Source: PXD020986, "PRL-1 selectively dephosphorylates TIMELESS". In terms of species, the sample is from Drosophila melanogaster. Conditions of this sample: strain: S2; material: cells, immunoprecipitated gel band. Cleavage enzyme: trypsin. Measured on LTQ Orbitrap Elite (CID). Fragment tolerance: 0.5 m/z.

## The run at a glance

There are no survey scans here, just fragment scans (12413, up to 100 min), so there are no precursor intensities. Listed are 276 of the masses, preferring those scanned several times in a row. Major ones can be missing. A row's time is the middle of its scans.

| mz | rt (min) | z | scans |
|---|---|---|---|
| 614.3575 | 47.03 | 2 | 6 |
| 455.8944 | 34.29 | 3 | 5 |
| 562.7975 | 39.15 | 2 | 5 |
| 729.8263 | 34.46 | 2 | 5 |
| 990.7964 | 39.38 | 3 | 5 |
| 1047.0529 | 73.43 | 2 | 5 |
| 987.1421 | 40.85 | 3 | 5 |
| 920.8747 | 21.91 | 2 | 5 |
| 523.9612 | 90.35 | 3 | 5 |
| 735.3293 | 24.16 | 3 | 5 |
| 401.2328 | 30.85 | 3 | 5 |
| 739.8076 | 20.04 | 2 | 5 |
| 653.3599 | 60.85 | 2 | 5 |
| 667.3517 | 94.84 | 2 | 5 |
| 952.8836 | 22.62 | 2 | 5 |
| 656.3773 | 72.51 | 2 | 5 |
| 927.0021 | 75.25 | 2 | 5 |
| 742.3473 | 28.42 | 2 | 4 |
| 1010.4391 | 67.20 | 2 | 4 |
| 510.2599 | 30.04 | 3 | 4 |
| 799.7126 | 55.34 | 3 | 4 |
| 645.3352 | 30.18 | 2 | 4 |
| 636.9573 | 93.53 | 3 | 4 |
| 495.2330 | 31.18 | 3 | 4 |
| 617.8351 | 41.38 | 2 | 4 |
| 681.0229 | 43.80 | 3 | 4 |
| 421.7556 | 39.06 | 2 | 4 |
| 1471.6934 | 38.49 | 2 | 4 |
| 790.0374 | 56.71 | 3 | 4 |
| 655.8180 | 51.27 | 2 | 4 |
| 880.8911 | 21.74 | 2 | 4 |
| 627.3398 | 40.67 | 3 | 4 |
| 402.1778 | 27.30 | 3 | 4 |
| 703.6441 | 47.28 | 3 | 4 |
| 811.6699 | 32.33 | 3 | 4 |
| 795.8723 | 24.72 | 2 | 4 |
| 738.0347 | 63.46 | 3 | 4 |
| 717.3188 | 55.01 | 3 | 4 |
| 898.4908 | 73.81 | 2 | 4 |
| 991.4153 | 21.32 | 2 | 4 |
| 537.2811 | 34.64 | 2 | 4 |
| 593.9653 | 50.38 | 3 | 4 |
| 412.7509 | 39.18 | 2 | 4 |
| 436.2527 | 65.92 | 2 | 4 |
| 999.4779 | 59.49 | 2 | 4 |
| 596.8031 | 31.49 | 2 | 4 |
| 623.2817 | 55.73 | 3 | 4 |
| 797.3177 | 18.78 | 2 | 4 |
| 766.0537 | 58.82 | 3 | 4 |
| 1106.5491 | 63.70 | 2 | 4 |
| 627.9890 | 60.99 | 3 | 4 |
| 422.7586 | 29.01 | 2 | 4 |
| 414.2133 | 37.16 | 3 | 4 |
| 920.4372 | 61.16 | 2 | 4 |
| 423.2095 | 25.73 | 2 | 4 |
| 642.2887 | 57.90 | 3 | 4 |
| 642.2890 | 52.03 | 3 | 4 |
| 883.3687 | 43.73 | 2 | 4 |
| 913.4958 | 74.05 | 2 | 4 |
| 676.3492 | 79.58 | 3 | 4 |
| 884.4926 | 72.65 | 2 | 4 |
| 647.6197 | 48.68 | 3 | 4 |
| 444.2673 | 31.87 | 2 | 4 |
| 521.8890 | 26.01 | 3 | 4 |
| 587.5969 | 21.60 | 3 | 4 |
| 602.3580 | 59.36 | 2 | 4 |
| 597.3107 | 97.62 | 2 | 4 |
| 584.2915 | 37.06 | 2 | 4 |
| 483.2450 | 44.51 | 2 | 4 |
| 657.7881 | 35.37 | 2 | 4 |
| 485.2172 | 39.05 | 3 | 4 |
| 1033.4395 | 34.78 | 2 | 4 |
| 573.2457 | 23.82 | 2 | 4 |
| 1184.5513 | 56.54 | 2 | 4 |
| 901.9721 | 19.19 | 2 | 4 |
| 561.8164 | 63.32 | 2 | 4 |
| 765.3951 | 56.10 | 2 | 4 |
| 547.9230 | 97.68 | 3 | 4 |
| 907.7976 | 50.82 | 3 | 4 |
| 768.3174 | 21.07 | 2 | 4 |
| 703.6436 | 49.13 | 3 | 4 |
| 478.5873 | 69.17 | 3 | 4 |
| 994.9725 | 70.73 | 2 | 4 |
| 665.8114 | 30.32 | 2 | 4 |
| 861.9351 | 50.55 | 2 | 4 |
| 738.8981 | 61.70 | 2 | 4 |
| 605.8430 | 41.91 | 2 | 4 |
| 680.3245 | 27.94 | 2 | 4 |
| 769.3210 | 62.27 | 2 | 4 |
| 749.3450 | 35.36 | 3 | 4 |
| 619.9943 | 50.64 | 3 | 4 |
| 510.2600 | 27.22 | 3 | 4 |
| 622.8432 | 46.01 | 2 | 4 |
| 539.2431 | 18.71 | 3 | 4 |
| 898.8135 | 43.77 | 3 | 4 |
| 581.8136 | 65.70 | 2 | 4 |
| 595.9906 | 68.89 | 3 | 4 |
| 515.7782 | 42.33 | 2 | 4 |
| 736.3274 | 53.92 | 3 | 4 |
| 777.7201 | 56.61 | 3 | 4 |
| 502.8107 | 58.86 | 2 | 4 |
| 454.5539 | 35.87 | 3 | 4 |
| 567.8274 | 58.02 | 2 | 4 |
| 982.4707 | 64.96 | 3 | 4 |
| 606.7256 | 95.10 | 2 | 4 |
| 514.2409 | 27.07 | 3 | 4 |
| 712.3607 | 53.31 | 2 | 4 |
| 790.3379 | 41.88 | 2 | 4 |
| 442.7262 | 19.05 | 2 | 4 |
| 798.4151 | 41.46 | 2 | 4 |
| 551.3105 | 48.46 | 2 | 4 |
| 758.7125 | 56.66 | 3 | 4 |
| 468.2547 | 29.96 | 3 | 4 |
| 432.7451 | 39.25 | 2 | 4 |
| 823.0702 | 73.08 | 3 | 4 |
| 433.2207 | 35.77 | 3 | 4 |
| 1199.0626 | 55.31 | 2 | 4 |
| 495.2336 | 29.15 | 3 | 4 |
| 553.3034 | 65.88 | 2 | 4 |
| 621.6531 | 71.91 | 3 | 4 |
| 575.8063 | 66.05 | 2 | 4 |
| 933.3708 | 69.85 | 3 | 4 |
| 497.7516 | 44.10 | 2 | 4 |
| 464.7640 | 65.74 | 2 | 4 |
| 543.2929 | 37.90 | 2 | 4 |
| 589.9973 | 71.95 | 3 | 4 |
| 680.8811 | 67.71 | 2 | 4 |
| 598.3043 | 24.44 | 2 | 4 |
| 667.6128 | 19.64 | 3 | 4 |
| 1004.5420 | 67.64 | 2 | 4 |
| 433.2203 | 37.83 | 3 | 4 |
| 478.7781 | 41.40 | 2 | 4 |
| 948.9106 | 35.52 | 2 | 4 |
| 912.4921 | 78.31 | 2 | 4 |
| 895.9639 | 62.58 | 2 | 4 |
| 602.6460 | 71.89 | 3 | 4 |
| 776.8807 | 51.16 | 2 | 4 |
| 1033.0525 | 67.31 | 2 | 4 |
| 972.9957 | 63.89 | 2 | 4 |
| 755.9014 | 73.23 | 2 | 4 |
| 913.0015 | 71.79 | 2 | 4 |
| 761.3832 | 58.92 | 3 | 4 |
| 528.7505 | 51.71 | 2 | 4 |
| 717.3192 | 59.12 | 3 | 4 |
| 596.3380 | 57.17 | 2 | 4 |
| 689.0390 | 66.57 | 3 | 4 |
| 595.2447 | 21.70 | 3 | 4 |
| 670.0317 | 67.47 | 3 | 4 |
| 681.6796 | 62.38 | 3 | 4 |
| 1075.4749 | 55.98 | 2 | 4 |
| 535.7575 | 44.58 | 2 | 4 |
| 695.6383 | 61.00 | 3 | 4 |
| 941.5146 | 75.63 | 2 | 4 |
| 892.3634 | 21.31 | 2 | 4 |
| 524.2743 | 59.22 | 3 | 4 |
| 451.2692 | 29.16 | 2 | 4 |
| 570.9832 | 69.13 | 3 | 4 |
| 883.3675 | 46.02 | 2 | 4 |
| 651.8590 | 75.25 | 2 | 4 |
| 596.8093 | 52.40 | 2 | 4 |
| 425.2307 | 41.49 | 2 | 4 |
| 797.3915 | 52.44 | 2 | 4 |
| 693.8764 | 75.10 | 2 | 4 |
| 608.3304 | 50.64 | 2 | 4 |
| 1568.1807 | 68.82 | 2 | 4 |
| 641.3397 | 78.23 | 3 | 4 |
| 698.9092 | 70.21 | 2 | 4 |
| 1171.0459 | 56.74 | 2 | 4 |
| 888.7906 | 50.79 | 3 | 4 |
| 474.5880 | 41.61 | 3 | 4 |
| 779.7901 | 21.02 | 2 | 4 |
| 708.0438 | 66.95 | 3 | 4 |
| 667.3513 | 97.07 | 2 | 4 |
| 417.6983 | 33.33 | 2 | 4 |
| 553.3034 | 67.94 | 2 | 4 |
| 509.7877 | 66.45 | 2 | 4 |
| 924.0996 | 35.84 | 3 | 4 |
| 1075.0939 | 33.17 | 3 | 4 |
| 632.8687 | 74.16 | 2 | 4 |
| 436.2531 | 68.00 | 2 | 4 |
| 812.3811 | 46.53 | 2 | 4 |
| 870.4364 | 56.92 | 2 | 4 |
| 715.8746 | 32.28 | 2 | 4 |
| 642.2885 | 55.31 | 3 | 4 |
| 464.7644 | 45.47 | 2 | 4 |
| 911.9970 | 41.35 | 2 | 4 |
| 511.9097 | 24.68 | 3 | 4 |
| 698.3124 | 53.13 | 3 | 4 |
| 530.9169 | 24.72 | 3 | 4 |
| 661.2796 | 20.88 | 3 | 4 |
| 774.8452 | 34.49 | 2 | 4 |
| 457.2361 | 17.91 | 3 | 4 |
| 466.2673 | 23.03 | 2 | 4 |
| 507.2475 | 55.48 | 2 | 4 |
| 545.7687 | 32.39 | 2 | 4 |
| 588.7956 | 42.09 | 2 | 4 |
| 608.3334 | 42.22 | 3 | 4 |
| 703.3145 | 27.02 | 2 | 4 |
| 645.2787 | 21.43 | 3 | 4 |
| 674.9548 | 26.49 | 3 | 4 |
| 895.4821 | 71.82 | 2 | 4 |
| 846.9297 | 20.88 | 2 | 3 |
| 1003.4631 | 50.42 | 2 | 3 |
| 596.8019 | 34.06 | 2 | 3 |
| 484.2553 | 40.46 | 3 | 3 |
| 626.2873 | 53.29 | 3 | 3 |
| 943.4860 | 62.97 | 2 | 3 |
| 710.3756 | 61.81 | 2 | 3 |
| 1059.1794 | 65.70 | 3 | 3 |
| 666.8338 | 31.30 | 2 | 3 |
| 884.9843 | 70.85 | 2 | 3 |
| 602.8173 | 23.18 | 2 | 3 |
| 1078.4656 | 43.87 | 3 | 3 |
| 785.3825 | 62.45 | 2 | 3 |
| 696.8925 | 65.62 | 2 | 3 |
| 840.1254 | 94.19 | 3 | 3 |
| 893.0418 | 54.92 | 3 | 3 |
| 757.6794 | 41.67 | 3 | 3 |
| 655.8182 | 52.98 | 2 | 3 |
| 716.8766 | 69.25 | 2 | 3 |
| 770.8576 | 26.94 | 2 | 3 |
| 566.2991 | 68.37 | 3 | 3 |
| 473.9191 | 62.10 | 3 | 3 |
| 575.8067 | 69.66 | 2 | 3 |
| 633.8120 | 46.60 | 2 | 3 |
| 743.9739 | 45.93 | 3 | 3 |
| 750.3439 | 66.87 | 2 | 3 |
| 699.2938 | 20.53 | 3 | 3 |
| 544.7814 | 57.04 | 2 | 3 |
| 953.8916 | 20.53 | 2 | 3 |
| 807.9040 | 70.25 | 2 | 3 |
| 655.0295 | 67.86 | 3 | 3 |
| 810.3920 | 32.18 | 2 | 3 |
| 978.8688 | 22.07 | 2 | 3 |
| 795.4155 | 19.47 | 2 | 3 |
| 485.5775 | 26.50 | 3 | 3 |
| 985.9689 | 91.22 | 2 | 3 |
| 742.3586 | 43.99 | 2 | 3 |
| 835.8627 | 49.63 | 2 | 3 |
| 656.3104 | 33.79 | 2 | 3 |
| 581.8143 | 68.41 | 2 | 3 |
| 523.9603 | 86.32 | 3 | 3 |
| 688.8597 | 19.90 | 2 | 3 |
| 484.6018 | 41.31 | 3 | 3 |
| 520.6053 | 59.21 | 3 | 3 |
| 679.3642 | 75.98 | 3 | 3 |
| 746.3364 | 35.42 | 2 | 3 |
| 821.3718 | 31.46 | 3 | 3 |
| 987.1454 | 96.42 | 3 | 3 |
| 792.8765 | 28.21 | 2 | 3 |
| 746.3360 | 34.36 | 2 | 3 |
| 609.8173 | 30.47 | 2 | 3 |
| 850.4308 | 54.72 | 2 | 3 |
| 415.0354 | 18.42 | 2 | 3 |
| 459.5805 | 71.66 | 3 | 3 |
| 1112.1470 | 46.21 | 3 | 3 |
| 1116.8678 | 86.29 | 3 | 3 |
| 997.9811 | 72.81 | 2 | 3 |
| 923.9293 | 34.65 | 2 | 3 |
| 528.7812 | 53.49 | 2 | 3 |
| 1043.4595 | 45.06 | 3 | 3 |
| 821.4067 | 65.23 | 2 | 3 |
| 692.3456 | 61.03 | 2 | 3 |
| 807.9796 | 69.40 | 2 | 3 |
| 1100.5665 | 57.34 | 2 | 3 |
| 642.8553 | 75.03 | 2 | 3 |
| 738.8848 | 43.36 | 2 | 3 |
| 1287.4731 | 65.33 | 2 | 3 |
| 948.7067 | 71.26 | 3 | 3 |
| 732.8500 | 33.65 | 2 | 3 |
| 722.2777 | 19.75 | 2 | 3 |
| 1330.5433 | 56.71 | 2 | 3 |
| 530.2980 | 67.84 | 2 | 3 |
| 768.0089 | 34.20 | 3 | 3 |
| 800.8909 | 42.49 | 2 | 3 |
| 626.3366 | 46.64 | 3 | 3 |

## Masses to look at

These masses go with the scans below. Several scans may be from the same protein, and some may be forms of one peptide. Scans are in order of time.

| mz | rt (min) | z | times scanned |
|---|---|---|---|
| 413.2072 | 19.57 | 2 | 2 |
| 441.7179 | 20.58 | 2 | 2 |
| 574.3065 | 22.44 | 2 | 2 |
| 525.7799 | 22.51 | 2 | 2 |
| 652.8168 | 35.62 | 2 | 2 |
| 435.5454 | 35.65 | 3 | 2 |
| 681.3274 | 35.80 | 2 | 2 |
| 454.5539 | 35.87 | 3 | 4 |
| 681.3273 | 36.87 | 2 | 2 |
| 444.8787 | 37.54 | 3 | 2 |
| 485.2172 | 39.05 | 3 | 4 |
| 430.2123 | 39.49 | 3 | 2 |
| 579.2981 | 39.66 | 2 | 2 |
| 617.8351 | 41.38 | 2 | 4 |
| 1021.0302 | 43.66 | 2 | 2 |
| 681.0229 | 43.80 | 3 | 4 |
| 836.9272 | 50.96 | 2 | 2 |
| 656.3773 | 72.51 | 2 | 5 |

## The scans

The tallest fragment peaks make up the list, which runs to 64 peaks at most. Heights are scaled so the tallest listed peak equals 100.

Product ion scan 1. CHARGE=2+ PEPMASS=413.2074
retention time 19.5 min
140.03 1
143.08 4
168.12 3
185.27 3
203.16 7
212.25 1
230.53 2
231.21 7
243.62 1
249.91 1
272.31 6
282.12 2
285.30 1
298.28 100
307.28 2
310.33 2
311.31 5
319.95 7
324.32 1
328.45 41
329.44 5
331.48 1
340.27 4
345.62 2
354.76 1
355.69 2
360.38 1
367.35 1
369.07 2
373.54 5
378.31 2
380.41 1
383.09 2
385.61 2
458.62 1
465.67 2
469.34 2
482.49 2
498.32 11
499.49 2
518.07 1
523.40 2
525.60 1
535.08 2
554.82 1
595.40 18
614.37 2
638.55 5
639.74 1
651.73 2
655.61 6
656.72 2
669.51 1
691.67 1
Peak identities:
272.31 y2 +PR
498.32 y4 +PE
595.40 y5 +P
298.28 y5^2+
231.21 b2 +TE
328.45 b3 +P
310.33 b3-H2O
203.16 a2
499.49 y4 13C
Best candidate: TEPPEPR
ID confidence: speculative
Source protein: Period circadian protein (per, P07663), if the peptide is right

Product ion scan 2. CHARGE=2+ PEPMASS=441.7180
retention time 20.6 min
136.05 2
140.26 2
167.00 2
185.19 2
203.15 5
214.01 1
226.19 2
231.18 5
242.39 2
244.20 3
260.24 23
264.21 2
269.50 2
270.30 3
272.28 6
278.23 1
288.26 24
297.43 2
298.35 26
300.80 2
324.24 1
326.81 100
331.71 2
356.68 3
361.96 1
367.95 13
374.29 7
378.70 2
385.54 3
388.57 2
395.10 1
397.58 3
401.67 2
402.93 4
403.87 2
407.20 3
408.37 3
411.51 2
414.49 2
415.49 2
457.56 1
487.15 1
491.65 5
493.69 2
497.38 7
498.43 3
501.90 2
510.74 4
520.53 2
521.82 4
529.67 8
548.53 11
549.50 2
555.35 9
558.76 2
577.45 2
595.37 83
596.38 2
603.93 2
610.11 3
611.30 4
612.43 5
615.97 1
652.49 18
Peak identities: nothing assigned
Best candidate: unassigned

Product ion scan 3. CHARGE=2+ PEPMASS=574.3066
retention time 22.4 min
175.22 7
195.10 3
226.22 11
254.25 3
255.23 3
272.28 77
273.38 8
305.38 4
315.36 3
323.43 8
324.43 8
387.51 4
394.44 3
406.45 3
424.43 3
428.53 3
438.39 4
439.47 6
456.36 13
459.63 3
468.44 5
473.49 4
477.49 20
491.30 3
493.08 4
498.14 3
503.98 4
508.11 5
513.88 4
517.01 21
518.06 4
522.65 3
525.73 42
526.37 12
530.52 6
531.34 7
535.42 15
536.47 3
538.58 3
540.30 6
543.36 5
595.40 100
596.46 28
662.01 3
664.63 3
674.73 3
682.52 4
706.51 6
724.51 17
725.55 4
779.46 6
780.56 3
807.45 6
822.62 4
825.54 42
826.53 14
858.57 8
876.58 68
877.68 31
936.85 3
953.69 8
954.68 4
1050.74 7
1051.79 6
Peak identities:
175.22 y1 +R
272.28 y2 +P
595.40 y5 +PPE
724.51 y6 +E
825.54 y7 +T
953.69 y8 +K
477.49 y8^2+
1050.74 y9 +P
525.73 y9^2+
323.43 b3 +PPK
424.43 b4 +T
876.58 b8
254.25 y2-H2O
255.23 y2-NH3
706.51 y6-H2O
807.45 y7-H2O
517.01 y9-H2O^2+
305.38 b3-H2O
406.45 b4-H2O
535.42 b5-H2O
858.57 b8-H2O
596.46 y5 13C
725.55 y6 13C
826.53 y7 13C
877.68 b8 13C
954.68 y8 13C
1051.79 y9 13C
Best candidate: PPKTEPPEPR
ID confidence: firm
Source protein: Period circadian protein (per, P07663)

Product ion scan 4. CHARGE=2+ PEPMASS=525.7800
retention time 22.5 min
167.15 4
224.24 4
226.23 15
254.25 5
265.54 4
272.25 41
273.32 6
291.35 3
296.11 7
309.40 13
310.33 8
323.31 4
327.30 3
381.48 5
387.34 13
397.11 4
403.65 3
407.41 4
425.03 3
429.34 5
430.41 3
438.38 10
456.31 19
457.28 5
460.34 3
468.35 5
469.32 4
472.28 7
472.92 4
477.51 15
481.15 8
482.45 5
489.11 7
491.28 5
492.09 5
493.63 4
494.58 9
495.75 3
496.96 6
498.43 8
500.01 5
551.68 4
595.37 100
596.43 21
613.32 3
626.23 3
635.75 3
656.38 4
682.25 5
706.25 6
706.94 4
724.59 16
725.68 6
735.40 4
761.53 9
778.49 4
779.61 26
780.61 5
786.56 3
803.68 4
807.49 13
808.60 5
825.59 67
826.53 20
Relative to scan 3, this peptide measures about 97.05 Da lighter. Recurring here: scan 3's y2, y5, y6, y7 and y8^2+. Shifted by that mass: scan 3's b3 to 226.23 (b2 here), b4 to 327.30 (b3 here), b8 to 779.61 (b7 here).
Peak identities:
272.25 y2 +PR
498.43 y4 +PE
595.37 y5 +P
724.59 y6 +E
825.59 y7 +T
477.51 y8^2+ +K
226.23 b2 +PK
327.30 b3 +T
456.31 b4 +E
779.61 b7 +PPE
254.25 y2-H2O
807.49 y7-H2O
309.40 b3-H2O
438.38 b4-H2O
761.53 b7-H2O
457.28 b4 13C
596.43 y5 13C
725.68 y6 13C
780.61 b7 13C
826.53 y7 13C
Best candidate: PKTEPPEPR
ID confidence: firm
Source protein: Period circadian protein (per, P07663)

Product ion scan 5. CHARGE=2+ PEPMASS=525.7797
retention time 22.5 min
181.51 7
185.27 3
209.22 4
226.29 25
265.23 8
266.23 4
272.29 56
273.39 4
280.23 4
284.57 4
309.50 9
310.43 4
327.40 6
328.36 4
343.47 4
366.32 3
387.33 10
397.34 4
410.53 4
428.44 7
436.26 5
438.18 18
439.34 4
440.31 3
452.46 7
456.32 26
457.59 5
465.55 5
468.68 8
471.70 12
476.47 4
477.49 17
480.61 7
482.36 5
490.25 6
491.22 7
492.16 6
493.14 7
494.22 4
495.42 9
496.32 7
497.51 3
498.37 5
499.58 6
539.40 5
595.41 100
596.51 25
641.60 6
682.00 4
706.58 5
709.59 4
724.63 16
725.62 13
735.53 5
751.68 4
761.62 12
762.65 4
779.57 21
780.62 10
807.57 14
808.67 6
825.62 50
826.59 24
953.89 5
Same precursor as scan 4 and at about the same time. Recurring here: that scan's b4, b7, y2, y4, y5, y6, y7 and y8^2+.
Peak identities:
272.29 y2 +PR
498.37 y4 +PE
595.41 y5 +P
724.63 y6 +E
825.62 y7 +T
477.49 y8^2+ +K
226.29 b2 +PK
327.40 b3 +T
456.32 b4 +E
779.57 b7 +PPE
807.57 y7-H2O
209.22 b2-NH3
761.62 b7-H2O
596.51 y5 13C
762.65 b7-H2O 13C
780.62 b7 13C
808.67 y7-H2O 13C
826.59 y7 13C
Best candidate: PKTEPPEPR
ID confidence: firm
Source protein: Period circadian protein (per, P07663)

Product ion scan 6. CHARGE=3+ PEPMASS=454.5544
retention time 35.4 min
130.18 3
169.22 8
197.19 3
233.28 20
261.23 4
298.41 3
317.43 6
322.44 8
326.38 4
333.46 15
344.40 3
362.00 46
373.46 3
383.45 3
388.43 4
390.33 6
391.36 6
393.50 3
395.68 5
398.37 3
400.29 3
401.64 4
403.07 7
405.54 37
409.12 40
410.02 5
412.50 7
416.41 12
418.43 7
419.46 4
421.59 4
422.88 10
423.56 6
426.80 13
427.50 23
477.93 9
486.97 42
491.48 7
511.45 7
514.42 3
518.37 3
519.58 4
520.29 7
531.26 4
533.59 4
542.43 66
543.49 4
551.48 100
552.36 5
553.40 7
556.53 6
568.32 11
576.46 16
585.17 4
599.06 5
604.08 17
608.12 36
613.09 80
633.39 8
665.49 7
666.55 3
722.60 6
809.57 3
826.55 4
Peak identities:
568.32 y5
665.49 y6 +P
333.46 y6^2+
809.57 y8 +SG
405.54 y8^2+
486.97 y9^2+ +Y
551.48 y10^2+ +E
261.23 b2 +M(ox)L
477.93 y9-H2O^2+
233.28 a2
362.00 y7^2+ or a3
608.12 y11^2+ or b11^2+
666.55 y6 13C
Best candidate: M(ox)LEYSGPGH(cam)GIK
ID confidence: fair
Source protein: Period circadian protein (per, P07663), if the peptide is right

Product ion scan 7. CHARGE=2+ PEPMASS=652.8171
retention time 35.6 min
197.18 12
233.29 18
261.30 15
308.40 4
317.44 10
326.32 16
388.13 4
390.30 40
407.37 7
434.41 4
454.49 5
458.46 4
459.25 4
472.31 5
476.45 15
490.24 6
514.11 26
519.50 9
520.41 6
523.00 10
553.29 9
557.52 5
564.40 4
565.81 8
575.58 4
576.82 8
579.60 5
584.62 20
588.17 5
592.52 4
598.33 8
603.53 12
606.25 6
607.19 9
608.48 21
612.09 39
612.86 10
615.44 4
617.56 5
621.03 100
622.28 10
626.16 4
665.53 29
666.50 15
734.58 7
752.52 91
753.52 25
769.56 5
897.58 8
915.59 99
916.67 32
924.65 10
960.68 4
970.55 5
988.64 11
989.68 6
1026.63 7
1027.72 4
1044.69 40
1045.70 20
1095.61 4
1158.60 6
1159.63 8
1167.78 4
Peak identities:
317.44 y3 +GIK
454.49 y4 +H
608.48 y6 +PG
665.53 y7 +G
752.52 y8 +S
915.59 y9 +Y
458.46 y9^2+
1044.69 y10 +E
523.00 y10^2+
579.60 y11^2+ +L
261.30 b2 +M(ox)L
390.30 b3 +E
553.29 b4 +Y
988.64 b9
1158.60 b11 +GI
734.58 y8-H2O
897.58 y9-H2O
1026.63 y10-H2O
514.11 y10-H2O^2+
622.28 b5-H2O
970.55 b9-H2O
233.29 a2
666.50 y7 13C
753.52 y8 13C
916.67 y9 13C
989.68 b9 13C
1045.70 y10 13C
Best candidate: M(ox)LEYSGPGHGIK
ID confidence: firm
Source protein: Period circadian protein (per, P07663)

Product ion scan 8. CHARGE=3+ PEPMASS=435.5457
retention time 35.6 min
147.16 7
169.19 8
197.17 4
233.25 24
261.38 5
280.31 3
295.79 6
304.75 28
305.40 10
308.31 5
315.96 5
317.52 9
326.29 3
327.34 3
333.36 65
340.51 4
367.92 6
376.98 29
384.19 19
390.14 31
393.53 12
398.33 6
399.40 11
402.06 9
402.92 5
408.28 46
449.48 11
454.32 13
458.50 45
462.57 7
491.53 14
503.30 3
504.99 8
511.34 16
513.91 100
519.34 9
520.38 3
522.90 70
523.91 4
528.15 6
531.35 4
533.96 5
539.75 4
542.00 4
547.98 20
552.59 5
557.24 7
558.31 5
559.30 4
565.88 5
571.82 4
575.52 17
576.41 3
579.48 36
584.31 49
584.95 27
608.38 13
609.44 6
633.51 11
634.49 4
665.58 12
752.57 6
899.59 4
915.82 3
The same neutral mass as scan 7, in a different charge state and at about the same time. Recurring here: that scan's b3, y4, y6, y8, y9^2+, y10^2+ and y11^2+.
Peak identities:
147.16 y1 +K
454.32 y4 +HGI
511.34 y5 +G
608.38 y6 +P
304.75 y6^2+
333.36 y7^2+ +G
752.57 y8 +S
376.98 y8^2+
458.50 y9^2+ +Y
522.90 y10^2+ +E
579.48 y11^2+ +L
390.14 b3 +M(ox)LE
449.48 y9-H2O^2+
233.25 a2
609.44 y6 13C
Best candidate: M(ox)LEYSGPGHGIK
ID confidence: firm
Source protein: Period circadian protein (per, P07663)

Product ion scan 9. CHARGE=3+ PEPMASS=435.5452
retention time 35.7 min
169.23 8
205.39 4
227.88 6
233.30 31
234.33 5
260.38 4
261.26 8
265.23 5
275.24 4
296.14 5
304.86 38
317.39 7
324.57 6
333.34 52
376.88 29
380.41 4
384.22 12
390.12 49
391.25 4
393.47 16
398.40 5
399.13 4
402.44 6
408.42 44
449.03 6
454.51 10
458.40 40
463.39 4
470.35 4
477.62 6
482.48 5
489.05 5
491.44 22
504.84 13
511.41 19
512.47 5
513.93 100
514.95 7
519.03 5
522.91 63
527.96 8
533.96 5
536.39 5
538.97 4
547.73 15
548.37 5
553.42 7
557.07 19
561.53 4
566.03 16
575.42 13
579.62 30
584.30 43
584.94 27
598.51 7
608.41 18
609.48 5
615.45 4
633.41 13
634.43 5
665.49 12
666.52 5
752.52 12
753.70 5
Same precursor as scan 8 and at about the same time. Shared peaks include scan 8's y6, y6^2+, y7^2+, y8, y8^2+, y9^2+, y10^2+ and y11^2+.
Peak identities:
260.38 y2 +IK
317.39 y3 +G
454.51 y4 +H
511.41 y5 +G
608.41 y6 +P
304.86 y6^2+
665.49 y7 +G
333.34 y7^2+
752.52 y8 +S
376.88 y8^2+
458.40 y9^2+ +Y
522.91 y10^2+ +E
579.62 y11^2+ +L
261.26 b2 +M(ox)L
390.12 b3 +E
553.42 b4 +Y
233.30 a2
391.25 b3 13C
512.47 y5 13C
609.48 y6 13C
666.52 y7 13C
753.70 y8 13C
Best candidate: M(ox)LEYSGPGHGIK
ID confidence: firm
Source protein: Period circadian protein (per, P07663)

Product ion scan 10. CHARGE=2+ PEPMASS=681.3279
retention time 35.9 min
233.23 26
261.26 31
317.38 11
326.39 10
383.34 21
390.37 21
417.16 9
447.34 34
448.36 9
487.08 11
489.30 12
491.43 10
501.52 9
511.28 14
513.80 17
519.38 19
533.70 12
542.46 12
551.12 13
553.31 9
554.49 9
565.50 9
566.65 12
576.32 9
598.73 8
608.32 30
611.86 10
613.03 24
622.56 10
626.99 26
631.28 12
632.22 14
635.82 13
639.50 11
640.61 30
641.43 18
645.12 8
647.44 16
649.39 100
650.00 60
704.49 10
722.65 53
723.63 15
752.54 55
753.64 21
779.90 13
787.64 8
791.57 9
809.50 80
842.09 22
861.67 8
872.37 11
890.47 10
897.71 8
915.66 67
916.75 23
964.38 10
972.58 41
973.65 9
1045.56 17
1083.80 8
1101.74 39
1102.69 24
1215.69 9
Relative to scan 7, this peptide measures about 57.02 Da heavier. Recurring here: scan 7's b2, b3, b4 and y3. Moved by the same mass: that scan's b9 to 1045.56, b11 to 1215.69, y4 to 511.28, y7 to 722.65, y8 to 809.50.
Peak identities:
317.38 y3 +GIK
511.28 y4 +H(cam)
722.65 y7 +GPG
809.50 y8 +S
972.58 y9 +Y
487.08 y9^2+
1101.74 y10 +E
261.26 b2 +M(ox)L
390.37 b3 +E
553.31 b4 +Y
640.61 b5 +S
1045.56 b9
1215.69 b11 +GI
791.57 y8-H2O
622.56 b5-H2O
233.23 a2
723.63 y7 13C
973.65 y9 13C
Best candidate: M(ox)LEYSGPGH(cam)GIK
ID confidence: fair
Source protein: Period circadian protein (per, P07663), if the peptide is right

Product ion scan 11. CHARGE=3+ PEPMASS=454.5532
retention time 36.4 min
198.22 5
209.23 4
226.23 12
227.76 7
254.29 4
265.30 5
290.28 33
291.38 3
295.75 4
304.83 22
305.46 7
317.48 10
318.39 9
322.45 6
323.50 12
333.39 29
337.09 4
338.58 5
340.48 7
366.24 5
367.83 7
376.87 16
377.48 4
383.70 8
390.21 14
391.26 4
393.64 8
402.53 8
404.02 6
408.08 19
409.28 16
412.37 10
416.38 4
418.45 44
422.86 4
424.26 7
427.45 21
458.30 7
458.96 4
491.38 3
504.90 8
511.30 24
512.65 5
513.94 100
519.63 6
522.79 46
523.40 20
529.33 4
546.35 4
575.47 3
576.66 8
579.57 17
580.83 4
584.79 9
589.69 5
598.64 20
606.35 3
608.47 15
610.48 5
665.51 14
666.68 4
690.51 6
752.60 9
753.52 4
Compared with scan 7, this peptide measures about 57.02 Da heavier. Shared peaks include scan 7's y3, y7, y8, y10^2+ and y11^2+. Shifted by that mass: scan 7's b4 to 610.48, y4 to 511.30 (y5 here).
Peak identities:
317.48 y3 +GIK
511.30 y5 +GH
304.83 y6^2+ +P
665.51 y7 +G
333.39 y7^2+
752.60 y8 +S
376.87 y8^2+
522.79 y10^2+ +EY
579.57 y11^2+ +L
610.48 b4
513.94 y10-H2O^2+
290.28 a2
608.47 y6 or b11^2+
666.68 y7 13C
753.52 y8 13C
Best candidate: (cam)-M(ox)LEYSGPGHGIK
ID confidence: good
Source protein: Period circadian protein (per, P07663)

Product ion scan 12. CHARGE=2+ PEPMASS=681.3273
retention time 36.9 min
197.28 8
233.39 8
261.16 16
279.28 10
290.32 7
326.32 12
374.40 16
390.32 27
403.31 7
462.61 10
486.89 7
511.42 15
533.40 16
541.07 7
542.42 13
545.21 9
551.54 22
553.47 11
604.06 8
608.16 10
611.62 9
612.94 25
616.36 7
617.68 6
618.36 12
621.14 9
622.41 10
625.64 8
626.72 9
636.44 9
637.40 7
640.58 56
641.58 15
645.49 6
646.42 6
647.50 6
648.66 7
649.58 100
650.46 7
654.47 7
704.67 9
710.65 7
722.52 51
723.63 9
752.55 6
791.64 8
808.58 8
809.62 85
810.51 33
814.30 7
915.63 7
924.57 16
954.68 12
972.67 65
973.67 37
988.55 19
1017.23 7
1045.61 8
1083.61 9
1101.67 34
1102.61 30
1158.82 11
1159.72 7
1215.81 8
Peak identities: nothing assigned
Best candidate: no confident match

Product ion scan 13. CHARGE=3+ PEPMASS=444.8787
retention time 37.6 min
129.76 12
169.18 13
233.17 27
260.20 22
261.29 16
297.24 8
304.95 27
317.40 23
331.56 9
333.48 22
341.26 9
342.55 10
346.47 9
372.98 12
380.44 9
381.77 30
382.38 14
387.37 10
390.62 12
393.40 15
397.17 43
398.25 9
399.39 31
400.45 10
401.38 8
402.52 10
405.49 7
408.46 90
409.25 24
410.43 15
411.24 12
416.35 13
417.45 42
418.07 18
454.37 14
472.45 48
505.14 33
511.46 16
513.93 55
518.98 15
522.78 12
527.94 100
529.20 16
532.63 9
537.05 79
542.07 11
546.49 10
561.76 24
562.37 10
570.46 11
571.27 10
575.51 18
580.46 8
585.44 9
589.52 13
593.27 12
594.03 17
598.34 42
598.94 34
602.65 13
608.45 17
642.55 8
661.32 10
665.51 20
Against scan 7, this peptide measures about 27.99 Da heavier. Shared peaks include that scan's y3, y4, y6 and y7. Shifted by that mass, divided by the ion's charge: that scan's y9^2+ to 472.45, y10^2+ to 537.05.
Peak identities:
317.40 y3 +GIK
454.37 y4 +H
511.46 y5 +G
608.45 y6 +P
304.95 y6^2+
665.51 y7 +G
333.48 y7^2+
472.45 y9^2+ +YS(fo)
537.05 y10^2+ +E
Best candidate: M(ox)LEYS(fo)GPGHGIK
ID confidence: good
Source protein: Period circadian protein (per, P07663)

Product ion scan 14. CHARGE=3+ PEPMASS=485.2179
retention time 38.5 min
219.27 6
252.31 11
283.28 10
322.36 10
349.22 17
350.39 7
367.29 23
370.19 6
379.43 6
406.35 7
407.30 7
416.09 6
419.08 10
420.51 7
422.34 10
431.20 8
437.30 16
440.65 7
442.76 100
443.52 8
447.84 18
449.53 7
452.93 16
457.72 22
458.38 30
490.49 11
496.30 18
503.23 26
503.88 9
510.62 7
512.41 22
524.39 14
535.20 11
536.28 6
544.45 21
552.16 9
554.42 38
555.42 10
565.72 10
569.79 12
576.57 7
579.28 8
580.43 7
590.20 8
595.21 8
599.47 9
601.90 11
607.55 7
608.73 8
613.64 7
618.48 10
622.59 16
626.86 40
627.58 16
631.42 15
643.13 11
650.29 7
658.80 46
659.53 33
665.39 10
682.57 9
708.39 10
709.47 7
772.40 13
Peak identities:
407.30 y3 +M(ox)LK
554.42 y4 +F
682.57 y5 +K
406.35 y6^2+ +E
544.45 y8^2+ +EM(ox)
601.90 y9^2+ +D
658.80 y10^2+ +N
252.31 b2 +HN
367.29 b3 +D
496.30 b4 +E
322.36 b5^2+ +M(ox)
772.40 b6 +E
524.39 b8^2+ +KF
349.22 b3-H2O
555.42 y4 13C
Best candidate: HNDEM(ox)EKFM(ox)LK
ID confidence: firm
Source protein: Period circadian protein (per, P07663)

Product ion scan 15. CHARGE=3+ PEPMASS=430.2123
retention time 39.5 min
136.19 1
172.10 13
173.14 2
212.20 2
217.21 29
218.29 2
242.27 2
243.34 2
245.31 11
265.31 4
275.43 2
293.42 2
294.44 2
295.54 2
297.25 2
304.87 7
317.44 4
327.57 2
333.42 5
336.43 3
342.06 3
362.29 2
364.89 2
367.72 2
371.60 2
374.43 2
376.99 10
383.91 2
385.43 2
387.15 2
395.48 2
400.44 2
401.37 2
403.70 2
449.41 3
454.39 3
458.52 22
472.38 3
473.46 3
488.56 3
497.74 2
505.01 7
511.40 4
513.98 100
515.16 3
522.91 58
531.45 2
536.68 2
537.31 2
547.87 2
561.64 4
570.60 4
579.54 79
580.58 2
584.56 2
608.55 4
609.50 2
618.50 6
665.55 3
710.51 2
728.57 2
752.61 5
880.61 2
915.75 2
Compared with scan 9, this peptide measures about 16.00 Da lighter. Recurring here: scan 9's y6^2+, y7, y7^2+, y8, y8^2+, y9^2+, y10^2+ and y11^2+. Shifted by that mass: that scan's b2 to 245.31.
Peak identities:
317.44 y3 +GIK
454.39 y4 +H
511.40 y5 +G
608.55 y6 +P
304.87 y6^2+
665.55 y7 +G
333.42 y7^2+
752.61 y8 +S
376.99 y8^2+
915.75 y9 +Y
458.52 y9^2+
522.91 y10^2+ +E
579.54 y11^2+ +L
245.31 b2 +ML
449.41 y9-H2O^2+
513.98 y10-H2O^2+
217.21 a2
609.50 y6 13C
Best candidate: MLEYSGPGHGIK
ID confidence: good
Source protein: Period circadian protein (per, P07663)

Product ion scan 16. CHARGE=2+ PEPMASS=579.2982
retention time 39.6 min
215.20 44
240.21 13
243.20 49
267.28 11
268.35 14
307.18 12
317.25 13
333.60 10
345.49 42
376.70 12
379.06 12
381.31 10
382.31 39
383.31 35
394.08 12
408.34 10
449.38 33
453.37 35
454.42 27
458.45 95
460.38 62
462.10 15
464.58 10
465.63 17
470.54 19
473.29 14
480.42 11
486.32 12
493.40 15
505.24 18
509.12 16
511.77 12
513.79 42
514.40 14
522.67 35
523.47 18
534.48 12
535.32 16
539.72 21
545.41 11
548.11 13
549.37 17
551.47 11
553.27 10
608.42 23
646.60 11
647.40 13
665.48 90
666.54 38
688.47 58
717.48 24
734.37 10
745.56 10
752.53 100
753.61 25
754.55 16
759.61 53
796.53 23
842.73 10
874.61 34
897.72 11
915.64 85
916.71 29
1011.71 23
Against scan 15, this peptide measures about 131.03 Da lighter. Shared peaks include that scan's y3, y4, y6, y7, y8, y9 and y9^2+.
Peak identities:
317.25 y3 +GIK
454.42 y4 +H
608.42 y6 +PG
665.48 y7 +G
752.53 y8 +S
915.64 y9 +Y
458.45 y9^2+
243.20 b2 +LE
493.40 b4 +YS
647.40 b6 +GP
1011.71 b10
215.20 a2
666.54 y7 13C
753.61 y8 13C
916.71 y9 13C
Best candidate: LEYSGPGHGIK
ID confidence: firm
Source protein: Period circadian protein (per, P07663)

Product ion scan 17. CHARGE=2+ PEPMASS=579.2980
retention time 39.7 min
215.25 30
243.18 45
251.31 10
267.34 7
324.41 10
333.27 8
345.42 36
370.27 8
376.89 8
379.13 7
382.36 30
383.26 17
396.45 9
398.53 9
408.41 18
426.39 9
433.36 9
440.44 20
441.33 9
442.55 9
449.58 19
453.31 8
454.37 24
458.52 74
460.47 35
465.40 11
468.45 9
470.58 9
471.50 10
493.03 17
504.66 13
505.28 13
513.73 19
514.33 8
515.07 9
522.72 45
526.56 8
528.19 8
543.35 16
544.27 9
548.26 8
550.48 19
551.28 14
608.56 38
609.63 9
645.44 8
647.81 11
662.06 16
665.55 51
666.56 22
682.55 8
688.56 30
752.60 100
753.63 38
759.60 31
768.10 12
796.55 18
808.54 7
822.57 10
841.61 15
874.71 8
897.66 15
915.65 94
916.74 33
The same precursor as scan 16 and at about the same time. Shared peaks include scan 16's b2, y4, y6, y7, y8, y9 and y9^2+.
Peak identities:
454.37 y4
608.56 y6 +PG
665.55 y7 +G
752.60 y8 +S
376.89 y8^2+
915.65 y9 +Y
458.52 y9^2+
243.18 b2 +LE
550.48 b5 +YSG
841.61 b8 +PGH
897.66 y9-H2O
215.25 a2
465.40 a4
609.63 y6 13C
666.56 y7 13C
753.63 y8 13C
916.74 y9 13C
Best candidate: LEYSGPGHGIK
ID confidence: firm
Source protein: Period circadian protein (per, P07663)

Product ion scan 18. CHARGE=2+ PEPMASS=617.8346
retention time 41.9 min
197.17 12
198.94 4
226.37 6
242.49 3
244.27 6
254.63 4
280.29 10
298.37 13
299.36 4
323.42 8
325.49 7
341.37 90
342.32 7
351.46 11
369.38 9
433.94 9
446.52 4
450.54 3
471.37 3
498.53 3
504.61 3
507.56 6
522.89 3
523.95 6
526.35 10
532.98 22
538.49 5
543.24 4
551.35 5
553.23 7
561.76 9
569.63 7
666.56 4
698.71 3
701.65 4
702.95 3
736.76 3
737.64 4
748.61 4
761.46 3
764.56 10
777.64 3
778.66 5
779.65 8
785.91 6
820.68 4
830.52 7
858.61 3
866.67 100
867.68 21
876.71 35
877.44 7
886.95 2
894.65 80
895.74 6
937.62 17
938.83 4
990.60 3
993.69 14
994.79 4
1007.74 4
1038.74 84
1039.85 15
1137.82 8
Peak identities:
244.27 y2 +PK
341.37 y3 +P
866.67 y8
433.94 y8^2+
937.62 y9 +A
1038.74 y10 +T
1137.82 y11 +V
197.17 b2 +PV
298.37 b3 +T
369.38 b4 +A
666.56 b7 +PAE
779.65 b8 +L
894.65 b9 +D
226.37 y2-H2O
323.42 y3-H2O
280.29 b3-H2O
351.46 b4-H2O
876.71 b9-H2O
867.68 y8 13C
895.74 b9 13C
1039.85 y10 13C
Best candidate: PVTAPAELDPPK
ID confidence: firm
Source protein: Period circadian protein (per, P07663)

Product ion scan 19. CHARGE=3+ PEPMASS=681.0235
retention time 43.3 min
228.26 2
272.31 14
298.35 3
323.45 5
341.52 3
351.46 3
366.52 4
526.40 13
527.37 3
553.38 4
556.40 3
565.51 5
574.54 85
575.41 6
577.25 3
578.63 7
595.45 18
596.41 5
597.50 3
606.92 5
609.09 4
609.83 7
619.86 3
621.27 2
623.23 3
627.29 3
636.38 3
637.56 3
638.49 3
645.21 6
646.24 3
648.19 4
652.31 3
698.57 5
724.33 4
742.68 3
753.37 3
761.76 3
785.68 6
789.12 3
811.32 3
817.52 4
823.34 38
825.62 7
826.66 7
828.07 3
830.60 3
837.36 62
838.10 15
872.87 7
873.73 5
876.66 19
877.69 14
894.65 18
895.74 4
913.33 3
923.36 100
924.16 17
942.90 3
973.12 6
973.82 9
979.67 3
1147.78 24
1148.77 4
Compared with scan 18, the neutral mass is about 806.39 Da heavier. The peaks in common include that scan's b3 and b9. Shifted by that mass, divided by the ion's charge: that scan's y3 to 1147.78 (y10 here), y8^2+ to 837.36 (y15^2+ here).
Peak identities:
272.31 y2 +PR
595.45 y5 +PPE
825.62 y7 +TE
1147.78 y10 +PPK
574.54 y10^2+
837.36 y15^2+
923.36 y17^2+ +TA
298.35 b3 +PVT
894.65 b9
609.09 b12^2+ +PPK
876.66 b17-H2O^2+ or b9-H2O
596.41 y5 13C
895.74 b9 13C
1148.77 y10 13C
Best candidate: PVTAPAELDPPKTEPPEPR
ID confidence: firm
Source protein: Period circadian protein (per, P07663)

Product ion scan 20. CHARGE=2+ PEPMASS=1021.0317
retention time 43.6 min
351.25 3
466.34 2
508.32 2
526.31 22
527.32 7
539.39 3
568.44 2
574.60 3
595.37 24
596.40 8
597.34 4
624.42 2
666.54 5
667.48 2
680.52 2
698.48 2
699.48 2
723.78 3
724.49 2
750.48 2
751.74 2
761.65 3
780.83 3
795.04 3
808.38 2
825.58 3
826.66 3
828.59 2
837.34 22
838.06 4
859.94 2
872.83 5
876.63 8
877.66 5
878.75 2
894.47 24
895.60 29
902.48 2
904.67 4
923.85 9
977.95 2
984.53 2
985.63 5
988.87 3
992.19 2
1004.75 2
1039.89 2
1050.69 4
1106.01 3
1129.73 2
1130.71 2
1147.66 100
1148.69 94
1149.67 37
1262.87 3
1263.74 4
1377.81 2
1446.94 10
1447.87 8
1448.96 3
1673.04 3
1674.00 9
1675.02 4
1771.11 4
The same neutral mass as scan 19, at another charge and at about the same time. Shared peaks include scan 19's b9, y5, y7, y10, y10^2+ and y15^2+.
Peak identities:
595.37 y5
724.49 y6 +E
825.58 y7 +T
1050.69 y9 +PK
1147.66 y10 +P
574.60 y10^2+
1262.87 y11 +D
1673.04 y15
837.34 y15^2+
466.34 b5
666.54 b7 +AE
894.47 b9 +LD
1446.94 b14
808.38 y7-NH3
1129.73 y10-H2O
1130.71 y10-NH3
351.25 b4-H2O
761.65 b8-H2O
596.40 y5 13C
667.48 b7 13C
1447.87 b14 13C
Best candidate: PVTAPAELDPPKTEPPEPR
ID confidence: firm
Source protein: Period circadian protein (per, P07663)

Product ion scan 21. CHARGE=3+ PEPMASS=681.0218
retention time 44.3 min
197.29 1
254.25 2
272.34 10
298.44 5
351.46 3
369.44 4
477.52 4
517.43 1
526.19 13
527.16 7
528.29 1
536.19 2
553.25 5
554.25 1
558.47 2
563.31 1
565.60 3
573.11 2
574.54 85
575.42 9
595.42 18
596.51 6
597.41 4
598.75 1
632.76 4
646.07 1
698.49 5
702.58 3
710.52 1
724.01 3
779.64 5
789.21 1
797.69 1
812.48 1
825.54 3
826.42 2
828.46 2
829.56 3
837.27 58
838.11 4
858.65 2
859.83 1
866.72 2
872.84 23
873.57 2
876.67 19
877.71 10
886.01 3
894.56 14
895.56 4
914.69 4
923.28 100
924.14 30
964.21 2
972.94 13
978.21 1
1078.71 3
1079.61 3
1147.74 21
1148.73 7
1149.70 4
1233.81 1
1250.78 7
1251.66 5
The same precursor as scan 19. The peaks in common include scan 19's b9, y2, y5, y7, y10, y10^2+, y15^2+ and y17^2+.
Peak identities:
272.34 y2 +PR
595.42 y5 +PPE
825.54 y7 +TE
477.52 y8^2+ +K
1147.74 y10 +PP
574.54 y10^2+
837.27 y15^2+
872.84 y16^2+ +A
923.28 y17^2+ +T
972.94 y18^2+ +V
197.29 b2 +PV
369.44 b4 +TA
779.64 b8
894.56 b9 +D
724.01 b14^2+
565.60 y10-H2O^2+
526.19 y9^2+ or y14^3+
876.67 b17-H2O^2+ or b9-H2O
596.51 y5 13C
826.42 y7 13C
895.56 b9 13C
1148.73 y10 13C
Best candidate: PVTAPAELDPPKTEPPEPR
ID confidence: firm
Source protein: Period circadian protein (per, P07663)

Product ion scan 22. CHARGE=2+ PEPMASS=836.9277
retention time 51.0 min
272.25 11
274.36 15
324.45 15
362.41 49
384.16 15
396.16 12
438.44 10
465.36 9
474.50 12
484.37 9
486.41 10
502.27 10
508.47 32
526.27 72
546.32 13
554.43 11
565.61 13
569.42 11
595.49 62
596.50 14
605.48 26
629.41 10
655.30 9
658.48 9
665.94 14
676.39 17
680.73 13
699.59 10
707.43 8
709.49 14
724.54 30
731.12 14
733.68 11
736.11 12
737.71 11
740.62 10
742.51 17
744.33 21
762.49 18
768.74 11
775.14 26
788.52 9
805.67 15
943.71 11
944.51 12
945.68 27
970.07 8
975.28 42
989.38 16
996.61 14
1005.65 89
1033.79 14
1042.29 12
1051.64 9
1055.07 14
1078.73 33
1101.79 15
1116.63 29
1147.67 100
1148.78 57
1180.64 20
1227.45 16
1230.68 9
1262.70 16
Compared with scan 21, the neutral mass is about 368.20 Da lighter. Recurring here: scan 21's y2, y5 and y10. Shifted by that mass, divided by the ion's charge: that scan's b9 to 526.27 (b5 here), y18^2+ to 788.52 (y14^2+ here).
Peak identities:
272.25 y2 +PR
595.49 y5 +PPE
724.54 y6 +E
1147.67 y10
1262.70 y11 +D
788.52 y14^2+ +AEL
526.27 b5
1078.73 b10
707.43 y6-NH3
508.47 b5-H2O
605.48 b6-H2O
596.50 y5 13C
1148.78 y10 13C
Best candidate: PAELDPPKTEPPEPR
ID confidence: fair
Source protein: Period circadian protein (per, P07663), if the peptide is right

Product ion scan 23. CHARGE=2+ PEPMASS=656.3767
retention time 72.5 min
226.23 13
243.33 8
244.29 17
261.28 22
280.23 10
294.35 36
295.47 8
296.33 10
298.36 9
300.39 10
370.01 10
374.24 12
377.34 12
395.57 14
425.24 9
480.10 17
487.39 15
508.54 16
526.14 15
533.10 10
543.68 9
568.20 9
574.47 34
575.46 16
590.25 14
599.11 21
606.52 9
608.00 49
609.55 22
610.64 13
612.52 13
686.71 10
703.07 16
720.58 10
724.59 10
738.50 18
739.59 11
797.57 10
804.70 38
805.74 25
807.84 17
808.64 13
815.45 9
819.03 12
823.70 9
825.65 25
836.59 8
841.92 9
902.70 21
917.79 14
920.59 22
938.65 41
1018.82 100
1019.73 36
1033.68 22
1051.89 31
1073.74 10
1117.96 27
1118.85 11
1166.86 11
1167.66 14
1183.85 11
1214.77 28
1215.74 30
Peak identities:
261.28 y2 +NK
374.24 y3 +L
487.39 y4 +L
574.47 y5 +S
804.70 y7 +TE
917.79 y8 +L
1018.82 y9 +T
1117.96 y10 +V
1214.77 y11 +P
608.00 y11^2+
294.35 b3 +PPV
395.57 b4 +T
508.54 b5 +L
609.55 b6 +T
738.50 b7 +E
825.65 b8 +S
938.65 b9 +L
1051.89 b10 +L
243.33 y2-H2O
244.29 y2-NH3
377.34 b4-H2O
720.58 b7-H2O
920.59 b9-H2O
1033.68 b10-H2O
575.46 y5 13C
739.59 b7 13C
805.74 y7 13C
1019.73 y9 13C
1118.85 y10 13C
Best candidate: PPVTLTESLLNK
ID confidence: firm
Source protein: Period circadian protein (per, P07663)

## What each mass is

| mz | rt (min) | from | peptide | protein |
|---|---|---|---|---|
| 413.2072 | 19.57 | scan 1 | TEPPEPR (only a guess) | per, if the peptide is right |
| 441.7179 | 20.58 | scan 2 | unknown | - |
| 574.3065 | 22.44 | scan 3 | PPKTEPPEPR | per |
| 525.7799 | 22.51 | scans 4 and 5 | PKTEPPEPR | per |
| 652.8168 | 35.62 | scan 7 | M(ox)LEYSGPGHGIK | per |
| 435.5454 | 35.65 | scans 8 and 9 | M(ox)LEYSGPGHGIK | per |
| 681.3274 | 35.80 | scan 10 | M(ox)LEYSGPGH(cam)GIK (uncertain) | per, if the peptide is right |
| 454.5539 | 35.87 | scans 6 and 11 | (cam)-M(ox)LEYSGPGHGIK | per |
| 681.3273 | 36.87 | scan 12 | unknown | - |
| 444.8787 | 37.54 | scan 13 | M(ox)LEYS(fo)GPGHGIK | per |
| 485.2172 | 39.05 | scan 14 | HNDEM(ox)EKFM(ox)LK | per |
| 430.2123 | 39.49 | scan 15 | MLEYSGPGHGIK | per |
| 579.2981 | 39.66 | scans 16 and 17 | LEYSGPGHGIK | per |
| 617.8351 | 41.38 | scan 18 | PVTAPAELDPPK | per |
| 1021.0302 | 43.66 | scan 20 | PVTAPAELDPPKTEPPEPR | per |
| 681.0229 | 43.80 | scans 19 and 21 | PVTAPAELDPPKTEPPEPR | per |
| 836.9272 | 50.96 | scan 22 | PAELDPPKTEPPEPR (uncertain) | per, if the peptide is right |
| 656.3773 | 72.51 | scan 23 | PPVTLTESLLNK | per |

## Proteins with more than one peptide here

- Scans 3, 4, 5, 7, 8, 9, 11, 13, 14, 15, 16, 17, 18, 19, 20, 21 and 23: 8 peptides of Period circadian protein (per, P07663). These scans cover residues 631-649, 766-788 and 811-822 of its 1224 residues. Scans 1, 6, 10 and 22 may belong here too.